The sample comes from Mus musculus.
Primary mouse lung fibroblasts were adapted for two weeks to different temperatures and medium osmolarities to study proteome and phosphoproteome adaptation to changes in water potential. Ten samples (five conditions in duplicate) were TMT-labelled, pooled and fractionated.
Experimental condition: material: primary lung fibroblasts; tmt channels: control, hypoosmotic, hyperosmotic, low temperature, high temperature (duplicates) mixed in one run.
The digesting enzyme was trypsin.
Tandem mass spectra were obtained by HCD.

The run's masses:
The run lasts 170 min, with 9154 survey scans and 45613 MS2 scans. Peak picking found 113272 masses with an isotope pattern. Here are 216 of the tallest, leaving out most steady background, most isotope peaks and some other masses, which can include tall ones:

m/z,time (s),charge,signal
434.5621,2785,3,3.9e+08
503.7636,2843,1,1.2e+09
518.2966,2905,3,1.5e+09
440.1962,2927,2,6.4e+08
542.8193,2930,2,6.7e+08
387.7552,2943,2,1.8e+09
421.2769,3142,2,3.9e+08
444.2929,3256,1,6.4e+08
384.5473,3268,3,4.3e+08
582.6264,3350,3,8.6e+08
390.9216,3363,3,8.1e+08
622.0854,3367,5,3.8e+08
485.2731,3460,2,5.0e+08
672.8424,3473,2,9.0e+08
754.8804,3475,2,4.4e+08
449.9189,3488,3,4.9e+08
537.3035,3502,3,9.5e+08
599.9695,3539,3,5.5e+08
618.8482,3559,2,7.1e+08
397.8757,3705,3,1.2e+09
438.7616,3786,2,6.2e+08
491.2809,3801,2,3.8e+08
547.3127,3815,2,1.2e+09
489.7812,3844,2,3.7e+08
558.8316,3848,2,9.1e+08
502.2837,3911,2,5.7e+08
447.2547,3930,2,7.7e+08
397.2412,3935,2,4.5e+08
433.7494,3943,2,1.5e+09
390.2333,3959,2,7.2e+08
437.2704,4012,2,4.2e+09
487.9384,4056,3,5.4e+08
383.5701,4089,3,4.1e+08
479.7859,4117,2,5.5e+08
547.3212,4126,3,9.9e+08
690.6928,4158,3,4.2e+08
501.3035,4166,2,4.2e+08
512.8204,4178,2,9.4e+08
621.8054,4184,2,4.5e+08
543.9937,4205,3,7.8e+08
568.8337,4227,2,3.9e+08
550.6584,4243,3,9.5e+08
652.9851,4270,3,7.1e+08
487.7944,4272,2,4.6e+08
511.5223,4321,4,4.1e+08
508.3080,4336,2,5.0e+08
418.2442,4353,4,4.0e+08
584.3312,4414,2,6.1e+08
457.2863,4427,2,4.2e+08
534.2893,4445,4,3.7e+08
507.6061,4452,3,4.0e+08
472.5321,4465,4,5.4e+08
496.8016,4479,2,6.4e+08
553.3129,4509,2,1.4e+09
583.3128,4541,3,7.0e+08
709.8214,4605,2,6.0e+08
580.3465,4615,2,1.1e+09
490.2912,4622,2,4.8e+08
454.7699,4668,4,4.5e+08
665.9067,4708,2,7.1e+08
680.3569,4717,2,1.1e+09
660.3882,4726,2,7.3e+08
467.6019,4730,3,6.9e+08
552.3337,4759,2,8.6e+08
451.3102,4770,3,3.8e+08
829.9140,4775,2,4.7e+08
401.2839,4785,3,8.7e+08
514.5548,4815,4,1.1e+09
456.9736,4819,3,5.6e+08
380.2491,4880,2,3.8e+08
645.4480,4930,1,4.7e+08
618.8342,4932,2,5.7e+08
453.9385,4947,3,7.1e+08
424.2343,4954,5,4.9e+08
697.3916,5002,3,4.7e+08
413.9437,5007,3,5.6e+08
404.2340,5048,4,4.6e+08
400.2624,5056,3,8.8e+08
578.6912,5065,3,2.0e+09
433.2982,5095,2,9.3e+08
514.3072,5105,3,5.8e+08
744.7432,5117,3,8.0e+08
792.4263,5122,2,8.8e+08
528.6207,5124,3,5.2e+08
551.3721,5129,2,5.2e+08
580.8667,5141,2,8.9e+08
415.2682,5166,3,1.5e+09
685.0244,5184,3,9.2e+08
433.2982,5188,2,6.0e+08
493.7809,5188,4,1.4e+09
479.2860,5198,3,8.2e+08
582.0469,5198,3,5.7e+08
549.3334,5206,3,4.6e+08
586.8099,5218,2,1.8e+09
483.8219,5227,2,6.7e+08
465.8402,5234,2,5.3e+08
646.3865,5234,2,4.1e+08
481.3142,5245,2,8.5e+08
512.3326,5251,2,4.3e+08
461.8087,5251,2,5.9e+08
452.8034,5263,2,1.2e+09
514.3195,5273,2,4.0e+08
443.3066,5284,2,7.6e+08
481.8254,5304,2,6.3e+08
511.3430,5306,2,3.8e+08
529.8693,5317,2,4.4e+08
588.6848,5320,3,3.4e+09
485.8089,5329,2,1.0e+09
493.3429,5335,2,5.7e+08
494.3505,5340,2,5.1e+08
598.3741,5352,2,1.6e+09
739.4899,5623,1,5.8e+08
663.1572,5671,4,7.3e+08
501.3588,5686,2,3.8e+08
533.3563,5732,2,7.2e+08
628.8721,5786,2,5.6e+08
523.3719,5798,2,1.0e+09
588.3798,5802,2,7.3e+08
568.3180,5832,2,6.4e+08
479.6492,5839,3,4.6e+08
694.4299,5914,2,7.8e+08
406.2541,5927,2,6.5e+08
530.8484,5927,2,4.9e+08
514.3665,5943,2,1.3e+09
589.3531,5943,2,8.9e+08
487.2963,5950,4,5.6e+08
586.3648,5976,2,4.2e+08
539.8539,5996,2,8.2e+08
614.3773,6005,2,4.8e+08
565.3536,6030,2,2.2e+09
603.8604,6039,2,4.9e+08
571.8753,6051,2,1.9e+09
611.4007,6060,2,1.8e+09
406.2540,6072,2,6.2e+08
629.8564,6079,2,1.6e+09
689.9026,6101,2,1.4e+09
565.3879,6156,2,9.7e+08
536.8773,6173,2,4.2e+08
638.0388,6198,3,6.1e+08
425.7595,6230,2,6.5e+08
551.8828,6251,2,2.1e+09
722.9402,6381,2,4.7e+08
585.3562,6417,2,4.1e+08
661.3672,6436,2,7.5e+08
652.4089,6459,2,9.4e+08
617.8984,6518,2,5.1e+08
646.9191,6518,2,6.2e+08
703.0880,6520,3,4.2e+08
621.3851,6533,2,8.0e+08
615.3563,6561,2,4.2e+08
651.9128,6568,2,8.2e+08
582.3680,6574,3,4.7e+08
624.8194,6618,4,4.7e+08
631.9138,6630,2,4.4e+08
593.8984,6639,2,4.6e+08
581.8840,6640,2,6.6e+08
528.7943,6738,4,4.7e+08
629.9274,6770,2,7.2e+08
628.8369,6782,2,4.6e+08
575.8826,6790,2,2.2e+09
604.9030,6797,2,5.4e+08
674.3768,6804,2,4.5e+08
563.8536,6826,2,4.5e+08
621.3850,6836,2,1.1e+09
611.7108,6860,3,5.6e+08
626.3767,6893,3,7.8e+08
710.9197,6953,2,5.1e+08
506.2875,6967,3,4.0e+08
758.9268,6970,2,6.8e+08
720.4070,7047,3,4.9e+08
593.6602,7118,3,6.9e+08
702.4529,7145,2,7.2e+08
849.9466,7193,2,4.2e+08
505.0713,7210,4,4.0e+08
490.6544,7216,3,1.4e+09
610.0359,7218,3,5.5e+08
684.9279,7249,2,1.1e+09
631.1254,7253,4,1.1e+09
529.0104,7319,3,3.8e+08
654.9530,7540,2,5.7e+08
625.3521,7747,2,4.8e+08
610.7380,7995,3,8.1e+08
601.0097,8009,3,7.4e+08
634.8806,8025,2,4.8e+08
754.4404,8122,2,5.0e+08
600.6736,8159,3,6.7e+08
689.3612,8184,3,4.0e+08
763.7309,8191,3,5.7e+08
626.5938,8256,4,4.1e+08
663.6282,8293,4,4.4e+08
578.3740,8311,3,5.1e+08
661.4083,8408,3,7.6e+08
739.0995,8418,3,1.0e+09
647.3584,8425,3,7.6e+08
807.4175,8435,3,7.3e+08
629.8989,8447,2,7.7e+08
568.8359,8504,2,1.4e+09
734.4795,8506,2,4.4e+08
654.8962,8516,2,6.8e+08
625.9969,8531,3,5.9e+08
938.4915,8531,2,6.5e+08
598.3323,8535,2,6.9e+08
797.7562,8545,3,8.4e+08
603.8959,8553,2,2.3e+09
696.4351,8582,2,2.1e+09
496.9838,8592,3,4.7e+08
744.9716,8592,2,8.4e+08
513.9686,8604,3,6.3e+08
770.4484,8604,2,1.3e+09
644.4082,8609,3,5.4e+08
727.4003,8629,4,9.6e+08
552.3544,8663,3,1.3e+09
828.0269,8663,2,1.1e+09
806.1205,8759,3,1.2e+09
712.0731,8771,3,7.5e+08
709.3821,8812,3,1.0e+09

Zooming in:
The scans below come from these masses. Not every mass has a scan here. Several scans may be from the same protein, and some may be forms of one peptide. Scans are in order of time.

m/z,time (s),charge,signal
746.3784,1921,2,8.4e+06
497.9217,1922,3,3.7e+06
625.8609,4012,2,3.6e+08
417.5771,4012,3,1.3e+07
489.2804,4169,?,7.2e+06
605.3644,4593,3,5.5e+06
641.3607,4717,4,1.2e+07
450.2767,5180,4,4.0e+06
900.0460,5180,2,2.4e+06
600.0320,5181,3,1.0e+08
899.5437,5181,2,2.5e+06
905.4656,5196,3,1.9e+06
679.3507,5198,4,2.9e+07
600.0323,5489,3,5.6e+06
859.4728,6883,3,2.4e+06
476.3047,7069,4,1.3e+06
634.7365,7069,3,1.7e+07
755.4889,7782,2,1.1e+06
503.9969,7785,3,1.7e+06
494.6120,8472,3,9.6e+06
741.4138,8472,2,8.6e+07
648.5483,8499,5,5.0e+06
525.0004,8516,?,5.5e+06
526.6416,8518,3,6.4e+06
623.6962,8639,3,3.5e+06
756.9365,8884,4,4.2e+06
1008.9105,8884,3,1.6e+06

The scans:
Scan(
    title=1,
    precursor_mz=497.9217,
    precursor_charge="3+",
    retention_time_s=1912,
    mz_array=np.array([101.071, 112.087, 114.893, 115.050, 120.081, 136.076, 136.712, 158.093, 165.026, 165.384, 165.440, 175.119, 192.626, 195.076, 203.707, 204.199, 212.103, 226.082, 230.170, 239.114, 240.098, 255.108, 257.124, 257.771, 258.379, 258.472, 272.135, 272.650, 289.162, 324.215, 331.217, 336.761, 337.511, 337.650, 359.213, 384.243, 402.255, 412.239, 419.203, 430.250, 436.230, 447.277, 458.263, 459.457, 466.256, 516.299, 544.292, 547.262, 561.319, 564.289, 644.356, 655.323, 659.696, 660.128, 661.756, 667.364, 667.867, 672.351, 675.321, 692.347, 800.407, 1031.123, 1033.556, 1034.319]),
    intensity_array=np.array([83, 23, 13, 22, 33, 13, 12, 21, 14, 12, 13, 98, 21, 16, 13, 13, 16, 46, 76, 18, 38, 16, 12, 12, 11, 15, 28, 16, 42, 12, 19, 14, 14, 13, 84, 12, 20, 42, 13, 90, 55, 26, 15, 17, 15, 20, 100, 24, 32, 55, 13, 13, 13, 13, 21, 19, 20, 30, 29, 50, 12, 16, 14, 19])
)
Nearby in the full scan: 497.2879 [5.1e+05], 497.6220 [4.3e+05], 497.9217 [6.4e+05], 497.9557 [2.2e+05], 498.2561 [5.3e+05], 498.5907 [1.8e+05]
Peak annotations:
101.071 immonium Q
112.087 immonium R-17
120.081 immonium F
158.093 y1-17
175.119 y1
230.170 intact tag
257.124 int. QQ
272.135 y2-17
289.162 y2
331.217 a1
359.213 b1
402.255 a2
412.239 b2-18
419.203 y3-17
430.250 b2
436.230 y3
516.299 a3
544.292 b3
547.262 y4-17
564.289 y4
644.356 a4
655.323 b4-17
672.351 b4
675.321 y5-17
692.347 y5
800.407 b5
Top hit: [+229.1629]-EANQQQQFNR
Posterior probability: 0.99
Protein: Spectrin alpha chain, non-erythrocytic 1 (Sptan1, P16546)

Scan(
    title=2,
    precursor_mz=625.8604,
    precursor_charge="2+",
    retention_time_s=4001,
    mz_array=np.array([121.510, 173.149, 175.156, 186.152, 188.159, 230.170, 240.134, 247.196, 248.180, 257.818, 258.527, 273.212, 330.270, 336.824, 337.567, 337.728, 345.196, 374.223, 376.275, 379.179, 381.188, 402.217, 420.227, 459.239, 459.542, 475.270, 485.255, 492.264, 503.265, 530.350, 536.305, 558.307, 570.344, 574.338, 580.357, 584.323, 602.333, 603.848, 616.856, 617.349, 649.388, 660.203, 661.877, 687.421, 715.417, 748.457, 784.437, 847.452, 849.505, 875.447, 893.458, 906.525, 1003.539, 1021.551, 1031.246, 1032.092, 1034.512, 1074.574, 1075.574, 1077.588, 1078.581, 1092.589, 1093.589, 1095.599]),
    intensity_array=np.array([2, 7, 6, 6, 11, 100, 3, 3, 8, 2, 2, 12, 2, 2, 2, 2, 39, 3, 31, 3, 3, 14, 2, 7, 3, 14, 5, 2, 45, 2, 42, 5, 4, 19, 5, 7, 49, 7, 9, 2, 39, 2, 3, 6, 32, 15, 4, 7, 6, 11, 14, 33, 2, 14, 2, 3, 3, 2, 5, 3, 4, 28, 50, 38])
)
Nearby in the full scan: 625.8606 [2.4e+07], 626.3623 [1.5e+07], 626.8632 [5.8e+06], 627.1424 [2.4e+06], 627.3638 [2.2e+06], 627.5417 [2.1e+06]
Peak annotations:
230.170 intact tag
345.196 b1
374.223 a2
376.275 y1
402.217 b2
475.270 a3
485.255 b3-18
503.265 b3
536.305 y2
574.338 a4
584.323 b4-18
602.333 b4
616.856 parent-18^2
617.349 parent-17^2
649.388 y3
687.421 a5
715.417 b5
748.457 y4
847.452 a6
849.505 y5
875.447 b6
906.525 y6
Top hit: [+229.1629]-DGTVLC[+57.0215]K[+229.1629]
Posterior probability: 0.99
Protein: Transgelin-2 (Tagln2, Q9WVA4) (or a close relative)

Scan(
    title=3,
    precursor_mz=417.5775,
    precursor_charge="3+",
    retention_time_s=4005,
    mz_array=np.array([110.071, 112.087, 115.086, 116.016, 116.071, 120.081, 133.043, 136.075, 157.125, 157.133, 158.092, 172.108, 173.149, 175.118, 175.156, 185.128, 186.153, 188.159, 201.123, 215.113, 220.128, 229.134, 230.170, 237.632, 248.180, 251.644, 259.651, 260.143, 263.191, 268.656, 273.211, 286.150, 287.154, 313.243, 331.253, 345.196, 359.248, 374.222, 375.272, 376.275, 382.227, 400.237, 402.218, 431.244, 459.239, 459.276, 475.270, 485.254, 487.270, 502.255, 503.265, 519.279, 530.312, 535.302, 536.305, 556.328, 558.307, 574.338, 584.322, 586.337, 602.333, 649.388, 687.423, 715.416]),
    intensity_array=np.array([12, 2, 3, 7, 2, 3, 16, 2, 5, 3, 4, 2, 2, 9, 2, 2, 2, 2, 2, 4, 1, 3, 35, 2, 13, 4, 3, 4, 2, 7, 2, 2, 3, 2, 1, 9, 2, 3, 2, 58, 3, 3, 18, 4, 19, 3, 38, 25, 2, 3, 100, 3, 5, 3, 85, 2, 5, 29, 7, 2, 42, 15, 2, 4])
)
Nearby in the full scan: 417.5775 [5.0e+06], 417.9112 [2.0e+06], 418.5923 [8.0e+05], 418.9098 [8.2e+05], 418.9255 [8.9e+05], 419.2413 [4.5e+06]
Same neutral mass as scan 2, in a different charge state and at about the same time. Shared peaks include that scan's b1, b2, b3, b4, b5, y1, y2 and y3.
Peak annotations:
133.043 immonium C(cam)
201.123 int. TV
230.170 intact tag
260.143 y2-17^2
268.656 y2^2
345.196 b1
359.248 y1-17
374.222 a2
376.275 y1
402.218 b2
475.270 a3
485.254 b3-18
503.265 b3
519.279 y2-17
536.305 y2
574.338 a4
584.322 b4-18
602.333 b4
649.388 y3
687.423 a5
715.416 b5
Top hit: [+229.1629]-DGTVLC[+57.0215]K[+229.1629]
Posterior probability: 0.99
Protein: Transgelin-2 (Tagln2, Q9WVA4) (or a close relative)

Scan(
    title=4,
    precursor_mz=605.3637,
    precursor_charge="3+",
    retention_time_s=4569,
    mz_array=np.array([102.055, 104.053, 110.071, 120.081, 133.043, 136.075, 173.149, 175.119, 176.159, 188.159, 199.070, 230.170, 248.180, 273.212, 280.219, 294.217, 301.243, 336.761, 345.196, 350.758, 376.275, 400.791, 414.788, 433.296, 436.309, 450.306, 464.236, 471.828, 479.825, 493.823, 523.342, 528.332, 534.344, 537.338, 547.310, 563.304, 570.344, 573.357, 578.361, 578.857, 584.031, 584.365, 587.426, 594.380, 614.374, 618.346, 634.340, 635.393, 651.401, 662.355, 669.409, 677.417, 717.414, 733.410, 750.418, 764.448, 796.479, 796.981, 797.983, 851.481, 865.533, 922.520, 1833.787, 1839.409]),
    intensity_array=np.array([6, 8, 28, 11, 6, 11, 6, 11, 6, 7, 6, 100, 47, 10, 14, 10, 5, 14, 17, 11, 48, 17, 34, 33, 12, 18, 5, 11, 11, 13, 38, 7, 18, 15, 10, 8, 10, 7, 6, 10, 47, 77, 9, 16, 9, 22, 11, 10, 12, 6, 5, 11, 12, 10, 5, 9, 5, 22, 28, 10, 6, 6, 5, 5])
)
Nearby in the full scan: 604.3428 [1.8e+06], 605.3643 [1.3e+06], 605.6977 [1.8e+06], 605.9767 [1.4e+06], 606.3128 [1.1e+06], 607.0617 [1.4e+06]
Peak annotations:
104.053 immonium M
120.081 immonium F
230.170 intact tag
294.217 b1^2
350.758 b2^2
376.275 y1
414.788 b3^2
450.306 b4^2
493.823 b5^2
523.342 y2
528.332 b6-18^2
537.338 b6^2
584.031 parent-64^3
584.365 parent-64^3 13C
587.426 b1
594.380 y3
677.417 y4-64
764.448 y5-64
851.481 y6-64
922.520 y7-64
Top hit: [+229.1629]-K[+229.1629]IQASSM[+15.9949]AFK[+229.1629]
Posterior probability: 0.99
Protein: Transgelin-2 (Tagln2, Q9WVA4)

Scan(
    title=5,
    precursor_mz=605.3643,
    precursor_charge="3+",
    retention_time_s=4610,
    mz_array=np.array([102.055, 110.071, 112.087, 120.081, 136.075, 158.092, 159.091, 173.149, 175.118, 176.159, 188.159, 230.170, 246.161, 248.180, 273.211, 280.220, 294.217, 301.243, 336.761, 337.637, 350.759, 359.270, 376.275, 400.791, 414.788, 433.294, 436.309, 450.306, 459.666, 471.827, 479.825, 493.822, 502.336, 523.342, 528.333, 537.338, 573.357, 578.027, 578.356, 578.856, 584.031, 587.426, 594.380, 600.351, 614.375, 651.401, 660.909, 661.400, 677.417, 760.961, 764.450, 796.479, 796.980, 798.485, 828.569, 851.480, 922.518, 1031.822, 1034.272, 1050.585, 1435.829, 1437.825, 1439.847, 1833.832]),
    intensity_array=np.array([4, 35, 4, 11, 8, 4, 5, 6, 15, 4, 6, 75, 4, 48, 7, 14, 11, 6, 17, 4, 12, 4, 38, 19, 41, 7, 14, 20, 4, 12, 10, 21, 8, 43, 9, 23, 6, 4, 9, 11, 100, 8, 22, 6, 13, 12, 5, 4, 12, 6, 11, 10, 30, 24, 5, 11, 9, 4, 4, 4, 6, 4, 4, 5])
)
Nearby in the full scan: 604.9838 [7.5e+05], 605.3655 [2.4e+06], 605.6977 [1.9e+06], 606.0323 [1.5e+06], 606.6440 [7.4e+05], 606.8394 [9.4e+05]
The same precursor as scan 4. The peaks in common include scan 4's b2^2, b3^2, b4^2, b5^2, b6^2, y1, y2 and y3.
Peak annotations:
120.081 immonium F
230.170 intact tag
294.217 b1^2
350.759 b2^2
376.275 y1
414.788 b3^2
450.306 b4^2
493.822 b5^2
523.342 y2
528.333 b6-18^2
537.338 b6^2
584.031 parent-64^3
587.426 b1
594.380 y3
677.417 y4-64
764.450 y5-64
828.569 b3
851.480 y6-64
922.518 y7-64
Top hit: [+229.1629]-K[+229.1629]IQASSM[+15.9949]AFK[+229.1629]
Posterior probability: 0.99
Protein: Transgelin-2 (Tagln2, Q9WVA4)

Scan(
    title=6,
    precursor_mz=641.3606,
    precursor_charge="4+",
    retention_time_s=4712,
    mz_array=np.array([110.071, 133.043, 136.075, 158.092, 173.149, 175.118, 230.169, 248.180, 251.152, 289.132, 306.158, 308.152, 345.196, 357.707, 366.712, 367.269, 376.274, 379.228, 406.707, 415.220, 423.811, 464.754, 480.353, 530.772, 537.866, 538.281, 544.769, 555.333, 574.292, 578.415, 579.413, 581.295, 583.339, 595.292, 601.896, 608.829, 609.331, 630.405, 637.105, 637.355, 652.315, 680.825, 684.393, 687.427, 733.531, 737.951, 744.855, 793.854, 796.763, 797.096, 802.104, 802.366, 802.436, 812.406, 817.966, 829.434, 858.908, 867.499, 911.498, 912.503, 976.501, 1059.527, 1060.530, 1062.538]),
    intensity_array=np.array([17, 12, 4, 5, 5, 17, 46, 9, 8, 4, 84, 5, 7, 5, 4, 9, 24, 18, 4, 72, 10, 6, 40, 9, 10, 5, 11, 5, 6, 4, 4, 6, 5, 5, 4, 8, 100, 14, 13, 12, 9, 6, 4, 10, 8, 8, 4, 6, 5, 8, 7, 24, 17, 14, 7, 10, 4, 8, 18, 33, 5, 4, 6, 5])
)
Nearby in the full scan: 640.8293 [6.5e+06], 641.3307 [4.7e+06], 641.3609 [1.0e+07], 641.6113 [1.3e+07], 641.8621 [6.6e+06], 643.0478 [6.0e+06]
Peak annotations:
133.043 immonium C(cam)
230.169 intact tag
251.152 b2^2
345.196 b1
357.707 b4^2
367.269 y2^2
376.274 y1
406.707 b5-17^2
415.220 b5^2
423.811 y3^2
464.754 b6^2
480.353 y4^2
537.866 y5^2
544.769 b7^2
583.339 b3-17
595.292 b8^2
601.896 y6^2
630.405 y7^2
637.105 parent-17^4
637.355 parent-17^4 13C
652.315 b9^2
680.825 b10^2
687.427 y8^2
733.531 y2
737.951 y9^2
744.855 b11^2
793.854 b12-17^2
802.366 b12^2
812.406 b5-17
817.966 y10^2
829.434 b5
858.908 b13^2
867.499 y11^2
Top hit: [+229.1629]-DRVNDVC[+57.0215]TNGQDLIK[+229.1629]K[+229.1629]
Posterior probability: 0.99
Protein: Spectrin alpha chain, non-erythrocytic 1 (Sptan1, P16546)

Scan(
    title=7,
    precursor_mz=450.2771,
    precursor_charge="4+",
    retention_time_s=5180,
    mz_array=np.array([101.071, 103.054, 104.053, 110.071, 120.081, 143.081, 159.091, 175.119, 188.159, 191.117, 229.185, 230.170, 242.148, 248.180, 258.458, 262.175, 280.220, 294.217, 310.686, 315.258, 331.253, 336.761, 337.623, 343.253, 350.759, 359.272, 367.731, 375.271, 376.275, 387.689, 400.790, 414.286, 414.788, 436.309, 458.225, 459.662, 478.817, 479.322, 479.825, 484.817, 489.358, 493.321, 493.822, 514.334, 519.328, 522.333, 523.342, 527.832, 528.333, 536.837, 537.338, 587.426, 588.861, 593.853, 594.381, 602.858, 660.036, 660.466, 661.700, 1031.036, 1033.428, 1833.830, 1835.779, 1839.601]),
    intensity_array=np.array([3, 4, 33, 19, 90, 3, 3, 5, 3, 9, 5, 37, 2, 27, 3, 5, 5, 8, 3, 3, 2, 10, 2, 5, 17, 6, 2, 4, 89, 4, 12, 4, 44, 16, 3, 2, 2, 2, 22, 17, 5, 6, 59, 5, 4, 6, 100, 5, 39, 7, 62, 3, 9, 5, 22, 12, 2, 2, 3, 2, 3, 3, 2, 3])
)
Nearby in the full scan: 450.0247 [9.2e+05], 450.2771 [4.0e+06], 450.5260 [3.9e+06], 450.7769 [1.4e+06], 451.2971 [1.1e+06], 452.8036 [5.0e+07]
Against scan 4, the neutral mass is about 15.99 Da lighter. Shared peaks include that scan's b1^2, b2^2, b3^2, b5^2, b6^2, y1, y2 and y3.
Peak annotations:
101.071 immonium Q
104.053 immonium M
120.081 immonium F
230.170 intact tag
242.148 int. IQ
262.175 y2^2
294.217 b1^2
350.759 b2^2
376.275 y1
414.788 b3^2
484.817 b5-18^2
493.822 b5^2
523.342 y2
528.333 b6-18^2
537.338 b6^2
587.426 b1
593.853 b7-18^2
594.381 y3
602.858 b7^2
Top hit: [+229.1629]-K[+229.1629]IQASSMAFK[+229.1629]
Posterior probability: 0.99
Protein: Transgelin-2 (Tagln2, Q9WVA4)

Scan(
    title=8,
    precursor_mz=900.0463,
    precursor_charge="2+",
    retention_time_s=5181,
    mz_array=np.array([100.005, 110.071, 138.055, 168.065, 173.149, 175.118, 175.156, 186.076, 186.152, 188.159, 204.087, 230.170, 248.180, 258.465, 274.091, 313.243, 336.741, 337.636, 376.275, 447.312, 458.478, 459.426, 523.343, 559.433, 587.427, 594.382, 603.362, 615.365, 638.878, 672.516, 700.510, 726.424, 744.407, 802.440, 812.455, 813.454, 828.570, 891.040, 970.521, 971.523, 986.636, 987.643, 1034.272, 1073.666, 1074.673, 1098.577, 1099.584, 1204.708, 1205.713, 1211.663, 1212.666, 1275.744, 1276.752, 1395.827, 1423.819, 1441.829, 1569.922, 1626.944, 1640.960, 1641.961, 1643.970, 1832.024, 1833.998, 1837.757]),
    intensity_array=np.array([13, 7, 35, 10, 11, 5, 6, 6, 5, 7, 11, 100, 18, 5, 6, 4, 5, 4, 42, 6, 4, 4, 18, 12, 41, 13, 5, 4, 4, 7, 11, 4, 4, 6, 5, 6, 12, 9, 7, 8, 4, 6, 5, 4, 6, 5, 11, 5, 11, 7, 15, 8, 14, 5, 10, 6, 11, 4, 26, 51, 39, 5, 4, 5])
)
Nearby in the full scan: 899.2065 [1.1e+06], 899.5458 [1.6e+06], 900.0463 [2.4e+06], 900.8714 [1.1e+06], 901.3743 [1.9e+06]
Peak annotations:
230.170 intact tag
376.275 y1
523.343 y2
559.433 a1
587.427 b1
594.382 y3
672.516 a2
700.510 b2
812.455 y5
813.454 y5 13C
828.570 b3
970.521 y7
971.523 y7 13C
986.636 b5
987.643 b5 13C
1073.666 b6
1074.673 b6 13C
1098.577 y8
1099.584 y8 13C
1204.708 b7
1205.713 b7 13C
1211.663 y9
1212.666 y9 13C
1275.744 b8
1276.752 b8 13C
Top hit: [+229.1629]-K[+229.1629]IQASSMAFK[+229.1629] with an M+1 precursor
Posterior probability: 0.99
Protein: Transgelin-2 (Tagln2, Q9WVA4)

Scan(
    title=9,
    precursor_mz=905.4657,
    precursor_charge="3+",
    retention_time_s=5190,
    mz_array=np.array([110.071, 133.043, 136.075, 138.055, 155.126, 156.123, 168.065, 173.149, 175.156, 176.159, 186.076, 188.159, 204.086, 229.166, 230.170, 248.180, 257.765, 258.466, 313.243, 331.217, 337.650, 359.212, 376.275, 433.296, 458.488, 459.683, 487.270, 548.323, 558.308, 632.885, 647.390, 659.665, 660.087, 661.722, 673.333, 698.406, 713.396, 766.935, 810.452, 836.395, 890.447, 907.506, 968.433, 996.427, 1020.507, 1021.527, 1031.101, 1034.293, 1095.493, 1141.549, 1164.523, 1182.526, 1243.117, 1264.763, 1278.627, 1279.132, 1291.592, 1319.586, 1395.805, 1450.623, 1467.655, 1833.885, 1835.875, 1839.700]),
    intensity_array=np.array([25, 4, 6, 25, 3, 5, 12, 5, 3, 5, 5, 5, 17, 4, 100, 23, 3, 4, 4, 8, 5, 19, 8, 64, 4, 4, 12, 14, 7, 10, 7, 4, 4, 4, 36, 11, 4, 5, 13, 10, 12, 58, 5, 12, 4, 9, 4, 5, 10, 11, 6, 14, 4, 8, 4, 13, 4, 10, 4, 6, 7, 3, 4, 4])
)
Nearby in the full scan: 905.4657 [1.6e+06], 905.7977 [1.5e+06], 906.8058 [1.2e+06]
Peak annotations:
110.071 immonium H
133.043 immonium C(cam)
136.075 immonium Y
230.170 intact tag
331.217 a1
359.212 b1
376.275 y1
433.296 y2
487.270 b2
548.323 y3
558.308 b3
632.885 y7^2
647.390 y4
673.333 b4
698.406 y8^2
713.396 int. SHMK[+229.1629]
766.935 y9^2
810.452 y5
836.395 b5
907.506 y6
968.433 a6
996.427 b6
1021.527 y13^2
1095.493 b7
1141.549 b15^2
1164.523 b8-18
1182.526 b8
1264.763 y7
1291.592 a9
1319.586 b9
1395.805 y8
1450.623 b10
Top hit: [+229.1629]-EQADYC[+57.0215]VSHMK[+229.1629]PYVDGK[+229.1629]
Posterior probability: 0.99
Protein: Spectrin alpha chain, non-erythrocytic 1 (Sptan1, P16546)

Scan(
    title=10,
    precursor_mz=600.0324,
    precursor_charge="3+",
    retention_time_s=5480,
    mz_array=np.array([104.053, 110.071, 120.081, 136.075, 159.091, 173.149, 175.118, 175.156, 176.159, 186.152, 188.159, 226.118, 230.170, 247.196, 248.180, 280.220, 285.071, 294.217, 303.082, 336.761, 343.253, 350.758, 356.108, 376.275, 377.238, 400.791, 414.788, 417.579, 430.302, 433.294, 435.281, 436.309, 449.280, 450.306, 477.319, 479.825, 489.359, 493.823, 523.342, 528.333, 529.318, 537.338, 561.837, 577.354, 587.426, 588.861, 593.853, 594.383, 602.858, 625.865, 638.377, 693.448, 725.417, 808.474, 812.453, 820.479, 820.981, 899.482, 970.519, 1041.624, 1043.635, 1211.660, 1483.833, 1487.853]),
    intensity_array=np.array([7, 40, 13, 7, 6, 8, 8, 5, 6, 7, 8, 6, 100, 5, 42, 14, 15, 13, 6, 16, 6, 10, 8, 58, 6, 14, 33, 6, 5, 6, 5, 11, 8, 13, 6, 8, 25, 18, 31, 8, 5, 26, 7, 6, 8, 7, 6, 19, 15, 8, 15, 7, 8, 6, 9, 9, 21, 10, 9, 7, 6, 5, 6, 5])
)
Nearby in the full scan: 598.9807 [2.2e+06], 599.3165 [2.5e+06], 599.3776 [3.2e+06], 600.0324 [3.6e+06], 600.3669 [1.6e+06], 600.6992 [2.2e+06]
Same neutral mass as scan 7, in a different charge state, but 5 min later. Shared peaks include scan 7's b2^2, b3^2, b5^2, b6^2, b7^2, y1, y2 and y3.
Peak annotations:
104.053 immonium M
120.081 immonium F
230.170 intact tag
294.217 b1^2
350.758 b2^2
376.275 y1
414.788 b3^2
450.306 b4^2
493.823 b5^2
523.342 y2
528.333 b6-18^2
537.338 b6^2
577.354 y3-17
587.426 b1
593.853 b7-18^2
594.383 y3
602.858 b7^2
638.377 b8^2
725.417 y4
812.453 y5
899.482 y6
970.519 y7
1211.660 y9
Top hit: [+229.1629]-K[+229.1629]IQASSMAFK[+229.1629]
Posterior probability: 0.99
Protein: Transgelin-2 (Tagln2, Q9WVA4)

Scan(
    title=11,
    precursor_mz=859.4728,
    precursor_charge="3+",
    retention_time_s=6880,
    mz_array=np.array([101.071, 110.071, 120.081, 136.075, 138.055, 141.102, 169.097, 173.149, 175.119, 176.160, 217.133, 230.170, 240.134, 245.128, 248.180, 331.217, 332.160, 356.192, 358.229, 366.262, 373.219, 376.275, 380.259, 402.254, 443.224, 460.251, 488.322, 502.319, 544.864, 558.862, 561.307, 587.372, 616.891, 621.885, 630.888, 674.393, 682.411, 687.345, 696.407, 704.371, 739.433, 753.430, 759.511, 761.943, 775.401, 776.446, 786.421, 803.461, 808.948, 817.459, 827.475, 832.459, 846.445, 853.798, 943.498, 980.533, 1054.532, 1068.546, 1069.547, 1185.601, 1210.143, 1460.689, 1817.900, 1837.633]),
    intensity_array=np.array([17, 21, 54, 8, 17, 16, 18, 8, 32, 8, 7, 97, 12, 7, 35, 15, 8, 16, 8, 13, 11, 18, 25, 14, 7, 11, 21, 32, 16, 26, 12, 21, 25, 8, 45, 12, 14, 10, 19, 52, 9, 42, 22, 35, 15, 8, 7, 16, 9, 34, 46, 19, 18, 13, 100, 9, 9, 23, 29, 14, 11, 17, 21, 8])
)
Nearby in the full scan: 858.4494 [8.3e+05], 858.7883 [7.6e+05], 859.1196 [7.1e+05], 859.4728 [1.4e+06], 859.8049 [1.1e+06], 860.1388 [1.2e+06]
Peak annotations:
101.071 immonium Q
120.081 immonium F
141.102 int. PA-28
169.097 int. PA
175.119 y1
217.133 int. PF-28
230.170 intact tag
240.134 int. PAA
245.128 int. PF
331.217 b1
332.160 int. PFS
356.192 y3-17
373.219 y3
380.259 b3^2
402.254 b2
443.224 y4-17
460.251 y4
502.319 b5^2
558.862 b6^2
587.372 b7^2
621.885 b8-18^2
630.888 b8^2
687.345 y6-17
696.407 b9^2
704.371 y6
753.430 b10^2
759.511 b3
775.401 y7
808.948 b11-17^2
817.459 b11^2
846.445 y8
853.798 parent-17^3
943.498 y9
1054.532 y10-17
1185.601 y11
1460.689 y14
1817.900 y17
Top hit: [+229.1629]-TAK[+229.1629]PFLGSMNQPAAPFSPTR
Posterior probability: 0.99
Protein: Synaptopodin-2 (Synpo2, Q91YE8)

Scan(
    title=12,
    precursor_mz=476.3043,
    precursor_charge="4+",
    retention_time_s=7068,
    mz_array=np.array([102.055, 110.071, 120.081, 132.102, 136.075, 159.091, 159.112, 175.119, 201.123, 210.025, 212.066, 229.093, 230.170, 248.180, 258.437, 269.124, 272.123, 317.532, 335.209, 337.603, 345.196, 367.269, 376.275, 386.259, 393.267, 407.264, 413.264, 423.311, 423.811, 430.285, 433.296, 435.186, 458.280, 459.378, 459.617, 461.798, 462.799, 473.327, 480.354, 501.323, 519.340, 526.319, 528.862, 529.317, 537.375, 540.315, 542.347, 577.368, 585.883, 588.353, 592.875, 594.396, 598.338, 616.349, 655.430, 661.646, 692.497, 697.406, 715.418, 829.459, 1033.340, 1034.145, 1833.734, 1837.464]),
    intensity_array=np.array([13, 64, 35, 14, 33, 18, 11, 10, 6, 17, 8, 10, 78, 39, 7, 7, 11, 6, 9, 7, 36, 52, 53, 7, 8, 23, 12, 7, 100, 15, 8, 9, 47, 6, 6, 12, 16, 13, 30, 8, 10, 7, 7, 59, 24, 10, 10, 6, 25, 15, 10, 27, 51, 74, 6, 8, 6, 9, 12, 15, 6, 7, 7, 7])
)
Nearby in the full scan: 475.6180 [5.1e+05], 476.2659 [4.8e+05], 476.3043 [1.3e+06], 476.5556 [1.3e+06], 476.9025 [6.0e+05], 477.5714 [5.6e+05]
Peak annotations:
229.093 int. NN
230.170 intact tag
345.196 b1
367.269 y2^2
376.275 y1
423.811 y3^2
430.285 a2
458.280 b2
480.354 y4^2
501.323 a3
528.862 y5-17^2
529.317 b3
537.375 y5^2
585.883 y6-17^2
588.353 a4
594.396 y6^2
598.338 b4-18
616.349 b4
697.406 b5-18
715.418 b5
829.459 b6
Top hit: [+229.1629]-DLASVNNLLK[+229.1629]K[+229.1629]
Posterior probability: 0.99
Protein: Spectrin alpha chain, non-erythrocytic 1 (Sptan1, P16546)

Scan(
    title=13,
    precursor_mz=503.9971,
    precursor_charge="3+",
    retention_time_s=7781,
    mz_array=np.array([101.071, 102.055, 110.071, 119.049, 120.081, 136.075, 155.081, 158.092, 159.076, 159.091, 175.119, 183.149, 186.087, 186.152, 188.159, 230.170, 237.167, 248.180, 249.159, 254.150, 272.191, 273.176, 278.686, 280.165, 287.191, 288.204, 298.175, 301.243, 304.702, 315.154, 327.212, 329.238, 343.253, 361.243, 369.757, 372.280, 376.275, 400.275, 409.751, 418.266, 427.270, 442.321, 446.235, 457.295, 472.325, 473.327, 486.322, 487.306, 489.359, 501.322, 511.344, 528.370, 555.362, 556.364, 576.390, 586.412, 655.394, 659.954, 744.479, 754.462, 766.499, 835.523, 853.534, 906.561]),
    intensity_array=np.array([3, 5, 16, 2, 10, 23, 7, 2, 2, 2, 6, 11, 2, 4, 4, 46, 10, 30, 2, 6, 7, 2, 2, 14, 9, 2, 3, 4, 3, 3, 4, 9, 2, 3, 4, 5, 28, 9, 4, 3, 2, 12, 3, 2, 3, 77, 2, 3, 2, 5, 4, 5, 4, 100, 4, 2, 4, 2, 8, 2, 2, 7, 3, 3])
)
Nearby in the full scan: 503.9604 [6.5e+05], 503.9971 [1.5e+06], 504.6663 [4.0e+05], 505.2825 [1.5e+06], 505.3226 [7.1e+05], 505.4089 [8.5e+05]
Peak annotations:
159.076 int. SA
230.170 intact tag
237.167 y2^2
280.165 int. PIS-18
298.175 int. PIS
301.243 a1
329.238 b1
376.275 y1
442.321 b2
473.327 y2
528.370 a3
556.364 b3
586.412 y3
744.479 y5
766.499 b5
835.523 b6-18
853.534 b6
906.561 b7-18
Top hit: [+229.1629]-VLNPISALPK[+229.1629]
Posterior probability: 0.99
Protein: E3 ubiquitin-protein ligase DZIP3 (Dzip3, Q7TPV2)

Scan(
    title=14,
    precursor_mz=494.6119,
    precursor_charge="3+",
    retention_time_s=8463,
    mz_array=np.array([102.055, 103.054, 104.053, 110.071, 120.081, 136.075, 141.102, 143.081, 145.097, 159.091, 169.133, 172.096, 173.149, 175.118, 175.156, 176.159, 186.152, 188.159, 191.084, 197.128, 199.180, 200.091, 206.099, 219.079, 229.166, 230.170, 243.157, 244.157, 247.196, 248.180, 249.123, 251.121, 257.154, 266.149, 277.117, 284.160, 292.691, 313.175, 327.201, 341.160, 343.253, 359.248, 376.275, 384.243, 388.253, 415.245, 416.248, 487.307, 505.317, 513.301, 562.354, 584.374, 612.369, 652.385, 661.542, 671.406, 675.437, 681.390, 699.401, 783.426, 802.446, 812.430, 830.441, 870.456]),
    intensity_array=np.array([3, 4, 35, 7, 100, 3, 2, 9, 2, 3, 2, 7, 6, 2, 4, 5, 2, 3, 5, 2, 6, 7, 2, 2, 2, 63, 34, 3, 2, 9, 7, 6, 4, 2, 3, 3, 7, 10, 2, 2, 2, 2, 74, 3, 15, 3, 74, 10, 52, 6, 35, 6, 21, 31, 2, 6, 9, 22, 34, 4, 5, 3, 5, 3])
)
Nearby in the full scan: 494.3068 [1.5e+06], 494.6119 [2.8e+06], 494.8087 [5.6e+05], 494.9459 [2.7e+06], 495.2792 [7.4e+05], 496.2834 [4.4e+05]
Peak annotations:
102.055 immonium E
104.053 immonium M
120.081 immonium F
159.091 immonium W
169.133 int. PV-28
191.084 int. SM-28
197.128 int. PV
219.079 int. SM
230.170 intact tag
244.157 y2-18^2
249.123 int. FE-28
266.149 int. PVS-18
277.117 int. FE
284.160 int. PVS
359.248 y1-17
376.275 y1
388.253 a1
416.248 b1
487.307 y2-18
505.317 y2
513.301 b2
584.374 a3
612.369 b3
652.385 y3
671.406 a4
681.390 b4-18
699.401 b4
783.426 y4
802.446 a5
812.430 b5-18
830.441 b5
870.456 y5
Top hit: [+229.1629]-WPVSMFEK[+229.1629]
Posterior probability: 0.99
Protein: Glycogen phosphorylase, brain form (Pygb, Q8CI94)

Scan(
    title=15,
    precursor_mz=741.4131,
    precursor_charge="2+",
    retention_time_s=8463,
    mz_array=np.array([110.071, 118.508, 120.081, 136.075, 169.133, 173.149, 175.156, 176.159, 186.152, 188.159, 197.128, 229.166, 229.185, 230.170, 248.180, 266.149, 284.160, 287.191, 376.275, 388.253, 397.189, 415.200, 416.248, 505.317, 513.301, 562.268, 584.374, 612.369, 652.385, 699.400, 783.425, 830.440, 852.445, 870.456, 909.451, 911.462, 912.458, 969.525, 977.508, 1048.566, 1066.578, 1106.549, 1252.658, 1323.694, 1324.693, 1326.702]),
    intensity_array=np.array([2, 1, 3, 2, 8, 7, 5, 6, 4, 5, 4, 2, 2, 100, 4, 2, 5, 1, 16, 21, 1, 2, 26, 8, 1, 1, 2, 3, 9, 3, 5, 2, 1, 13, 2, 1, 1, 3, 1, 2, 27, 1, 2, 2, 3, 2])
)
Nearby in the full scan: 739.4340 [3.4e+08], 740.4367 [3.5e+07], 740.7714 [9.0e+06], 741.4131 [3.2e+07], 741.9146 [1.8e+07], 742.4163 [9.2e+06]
The same neutral mass as scan 14, at another charge and at about the same time. Shared peaks include scan 14's b3, b4, b5, y1, y2, y3, y4 and y5.
Peak annotations:
120.081 immonium F
169.133 int. PV-28
197.128 int. PV
230.170 intact tag
266.149 int. PVS-18
284.160 int. PVS
376.275 y1
388.253 a1
415.200 int. PVSM
416.248 b1
505.317 y2
513.301 b2
562.268 int. PVSMF
584.374 a3
612.369 b3
652.385 y3
699.400 b4
783.425 y4
830.440 b5
852.445 y5-18
870.456 y5
969.525 y6
977.508 b6
1048.566 y7-18
1066.578 y7
1106.549 b7
Top hit: [+229.1629]-WPVSMFEK[+229.1629]
Posterior probability: 0.99
Protein: Glycogen phosphorylase, brain form (Pygb, Q8CI94)

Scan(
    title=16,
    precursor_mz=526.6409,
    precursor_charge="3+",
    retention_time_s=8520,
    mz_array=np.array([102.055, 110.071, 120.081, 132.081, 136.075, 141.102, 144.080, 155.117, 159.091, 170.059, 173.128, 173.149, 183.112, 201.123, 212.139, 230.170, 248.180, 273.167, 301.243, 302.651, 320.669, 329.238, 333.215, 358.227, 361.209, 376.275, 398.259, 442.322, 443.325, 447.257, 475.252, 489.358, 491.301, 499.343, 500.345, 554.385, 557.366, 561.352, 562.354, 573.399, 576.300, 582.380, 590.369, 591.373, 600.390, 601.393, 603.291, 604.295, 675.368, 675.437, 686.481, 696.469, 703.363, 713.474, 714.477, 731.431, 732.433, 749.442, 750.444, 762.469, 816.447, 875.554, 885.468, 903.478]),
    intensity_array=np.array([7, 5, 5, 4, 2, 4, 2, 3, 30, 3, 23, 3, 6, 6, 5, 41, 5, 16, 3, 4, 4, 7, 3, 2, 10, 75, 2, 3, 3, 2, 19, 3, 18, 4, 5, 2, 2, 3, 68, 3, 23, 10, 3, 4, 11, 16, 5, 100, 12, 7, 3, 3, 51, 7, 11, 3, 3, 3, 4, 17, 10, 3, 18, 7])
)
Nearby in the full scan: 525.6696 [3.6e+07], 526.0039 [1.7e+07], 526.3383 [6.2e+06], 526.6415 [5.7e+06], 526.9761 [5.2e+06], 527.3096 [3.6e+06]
Peak annotations:
102.055 immonium E
159.091 immonium W
173.128 int. IS-28
183.112 int. IS-18
201.123 int. IS
230.170 intact tag
273.167 y2-17^2
333.215 a1
361.209 b1
376.275 y1
447.257 a2
475.252 b2
562.354 y2
576.300 a3
604.295 b3
675.368 a4
675.437 y3
703.363 b4
762.469 y4
816.447 b5
875.554 y5
885.468 b6-18
903.478 b6
Top hit: [+229.1629]-MNEVISLWK[+229.1629]
Posterior probability: 0.99
Protein: Spectrin alpha chain, non-erythrocytic 1 (Sptan1, P16546)
Likely co-fragmented peptide: [+229.1629]-VIGTLLGTVDK[+229.1629] (3+, m/z 525.33): b2 442.322, y2 491.301, b3 499.343, y3 590.369, b4 600.390, b5 713.474

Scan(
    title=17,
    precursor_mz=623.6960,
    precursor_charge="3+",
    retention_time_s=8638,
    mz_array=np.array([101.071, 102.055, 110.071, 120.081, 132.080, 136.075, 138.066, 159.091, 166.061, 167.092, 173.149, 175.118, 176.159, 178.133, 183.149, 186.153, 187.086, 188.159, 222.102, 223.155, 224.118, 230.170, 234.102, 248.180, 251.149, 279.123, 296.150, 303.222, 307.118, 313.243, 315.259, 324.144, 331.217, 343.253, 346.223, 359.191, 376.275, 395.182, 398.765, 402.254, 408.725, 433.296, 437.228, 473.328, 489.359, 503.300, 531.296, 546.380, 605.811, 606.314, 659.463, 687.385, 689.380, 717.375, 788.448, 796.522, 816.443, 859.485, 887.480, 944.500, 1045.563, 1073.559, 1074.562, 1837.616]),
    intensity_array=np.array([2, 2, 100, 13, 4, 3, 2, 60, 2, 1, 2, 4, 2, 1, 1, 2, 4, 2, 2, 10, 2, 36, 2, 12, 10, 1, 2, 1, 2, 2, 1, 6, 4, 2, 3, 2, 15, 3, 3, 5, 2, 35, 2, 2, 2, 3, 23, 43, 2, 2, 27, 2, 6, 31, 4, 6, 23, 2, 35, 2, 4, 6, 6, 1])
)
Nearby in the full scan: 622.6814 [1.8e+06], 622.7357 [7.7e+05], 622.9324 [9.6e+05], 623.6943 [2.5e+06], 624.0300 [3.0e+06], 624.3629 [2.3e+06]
Peak annotations:
102.055 immonium E
110.071 immonium H
159.091 immonium W
223.155 int. HL-28
230.170 intact tag
251.149 int. HL
296.150 int. WH-28
303.222 a1
324.144 int. WH
331.217 b1
376.275 y1
395.182 int. AWH
398.765 y5^2
402.254 b2
433.296 y2
437.228 int. WHL
503.300 a3
531.296 b3
546.380 y3
605.811 b8^2
606.314 b8^2 13C
659.463 y4
689.380 a4
717.375 b4
788.448 a5
796.522 y5
816.443 b5
859.485 a6
887.480 b6
1045.563 a7
1073.559 b7
1074.562 b7 13C
Top hit: [+229.1629]-TAEWVAWHLLGK[+229.1629]
Posterior probability: 0.99
Protein: Thioredoxin domain-containing protein 16 (Txndc16, Q7TN22)

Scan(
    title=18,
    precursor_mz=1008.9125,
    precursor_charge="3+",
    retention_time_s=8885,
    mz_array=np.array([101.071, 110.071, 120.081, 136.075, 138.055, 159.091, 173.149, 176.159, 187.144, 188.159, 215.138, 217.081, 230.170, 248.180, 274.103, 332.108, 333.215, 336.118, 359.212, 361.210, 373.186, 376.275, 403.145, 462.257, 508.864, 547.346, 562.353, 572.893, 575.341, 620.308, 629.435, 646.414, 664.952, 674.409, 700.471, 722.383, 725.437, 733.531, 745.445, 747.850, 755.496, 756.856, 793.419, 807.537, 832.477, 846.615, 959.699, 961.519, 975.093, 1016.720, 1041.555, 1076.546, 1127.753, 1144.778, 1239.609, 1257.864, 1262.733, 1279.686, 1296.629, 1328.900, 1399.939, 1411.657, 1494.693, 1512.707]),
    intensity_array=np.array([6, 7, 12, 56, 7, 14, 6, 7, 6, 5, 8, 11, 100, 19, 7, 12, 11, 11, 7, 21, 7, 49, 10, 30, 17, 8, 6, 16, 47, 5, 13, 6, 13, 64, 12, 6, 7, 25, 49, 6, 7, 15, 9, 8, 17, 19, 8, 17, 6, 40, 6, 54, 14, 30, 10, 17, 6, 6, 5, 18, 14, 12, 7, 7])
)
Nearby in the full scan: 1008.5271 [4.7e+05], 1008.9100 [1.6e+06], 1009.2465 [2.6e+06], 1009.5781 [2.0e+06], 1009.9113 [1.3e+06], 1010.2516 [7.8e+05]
Peak annotations:
101.071 immonium Q
136.075 immonium Y
187.144 int. TL-28
215.138 int. TL
217.081 int. SE
230.170 intact tag
274.103 int. GDT
332.108 int. SED
333.215 a1
336.118 int. DYG
361.210 b1
376.275 y1
403.145 int. ASED
462.257 b2
508.864 y5^2
547.346 a3
572.893 y6^2
575.341 b3
629.435 y7^2
646.414 a4
664.952 y8^2
674.409 b4
700.471 y9^2
733.531 y2
745.445 b5
807.537 y11^2
832.477 b6
846.615 y3
959.699 y4
961.519 b7
975.093 y14^2
1016.720 y5
1076.546 b8
1127.753 y6-17
1144.778 y6
1239.609 b9
1257.864 y7
1296.629 b10
1328.900 y8
1399.939 y9
1411.657 b11
1494.693 b12-18
1512.707 b12
Top hit: [+229.1629]-MTLVASEDYGDTLAAIQGLLK[+229.1629]K[+229.1629]
Posterior probability: 0.99
Protein: Spectrin alpha chain, non-erythrocytic 1 (Sptan1, P16546)

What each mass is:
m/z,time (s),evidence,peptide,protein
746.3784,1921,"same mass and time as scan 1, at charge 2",[+229.1629]-EANQQQQFNR,Sptan1
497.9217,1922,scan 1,[+229.1629]-EANQQQQFNR,Sptan1
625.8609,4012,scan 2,[+229.1629]-DGTVLC[+57.0215]K[+229.1629],Tagln2 (or a close relative)
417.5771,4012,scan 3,[+229.1629]-DGTVLC[+57.0215]K[+229.1629],Tagln2 (or a close relative)
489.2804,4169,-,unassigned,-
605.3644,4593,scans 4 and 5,[+229.1629]-K[+229.1629]IQASSM[+15.9949]AFK[+229.1629],Tagln2
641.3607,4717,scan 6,[+229.1629]-DRVNDVC[+57.0215]TNGQDLIK[+229.1629]K[+229.1629],Sptan1
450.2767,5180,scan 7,[+229.1629]-K[+229.1629]IQASSMAFK[+229.1629],Tagln2
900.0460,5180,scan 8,[+229.1629]-K[+229.1629]IQASSMAFK[+229.1629] with an M+1 precursor,Tagln2
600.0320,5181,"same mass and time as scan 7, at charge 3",[+229.1629]-K[+229.1629]IQASSMAFK[+229.1629],Tagln2
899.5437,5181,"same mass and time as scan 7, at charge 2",[+229.1629]-K[+229.1629]IQASSMAFK[+229.1629],Tagln2
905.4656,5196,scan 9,[+229.1629]-EQADYC[+57.0215]VSHMK[+229.1629]PYVDGK[+229.1629],Sptan1
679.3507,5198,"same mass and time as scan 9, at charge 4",[+229.1629]-EQADYC[+57.0215]VSHMK[+229.1629]PYVDGK[+229.1629],Sptan1
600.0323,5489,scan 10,[+229.1629]-K[+229.1629]IQASSMAFK[+229.1629],Tagln2
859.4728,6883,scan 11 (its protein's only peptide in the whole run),[+229.1629]-TAK[+229.1629]PFLGSMNQPAAPFSPTR,Synpo2 (rests on one peptide)
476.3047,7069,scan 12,[+229.1629]-DLASVNNLLK[+229.1629]K[+229.1629],Sptan1
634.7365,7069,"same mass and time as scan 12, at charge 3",[+229.1629]-DLASVNNLLK[+229.1629]K[+229.1629],Sptan1
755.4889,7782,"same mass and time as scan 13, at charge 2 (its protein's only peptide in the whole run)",[+229.1629]-VLNPISALPK[+229.1629],Dzip3 (rests on one peptide)
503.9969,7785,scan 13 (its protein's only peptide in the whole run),[+229.1629]-VLNPISALPK[+229.1629],Dzip3 (rests on one peptide)
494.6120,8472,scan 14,[+229.1629]-WPVSMFEK[+229.1629],Pygb
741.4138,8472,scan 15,[+229.1629]-WPVSMFEK[+229.1629],Pygb
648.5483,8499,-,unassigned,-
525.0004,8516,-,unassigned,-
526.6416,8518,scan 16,[+229.1629]-MNEVISLWK[+229.1629],Sptan1
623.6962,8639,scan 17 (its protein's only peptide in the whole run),[+229.1629]-TAEWVAWHLLGK[+229.1629],Txndc16 (rests on one peptide)
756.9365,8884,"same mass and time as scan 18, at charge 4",[+229.1629]-MTLVASEDYGDTLAAIQGLLK[+229.1629]K[+229.1629],Sptan1
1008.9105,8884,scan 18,[+229.1629]-MTLVASEDYGDTLAAIQGLLK[+229.1629]K[+229.1629],Sptan1

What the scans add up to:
- Scans 1, 6, 9, 12, 16 and 18: 6 peptides of Spectrin alpha chain, non-erythrocytic 1 (Sptan1, P16546). These scans cover residues 653-661, 676-685, 1689-1699, 1890-1911, 1924-1939 and 2436-2452 of its 2472 residues.
- Scans 2, 3, 4, 5, 7, 8 and 10: 2 peptides of Transgelin-2 (Tagln2, Q9WVA4). These scans cover residues 58-64 and 79-88 of its 199 residues. 1 of the peptides could also come from a close relative.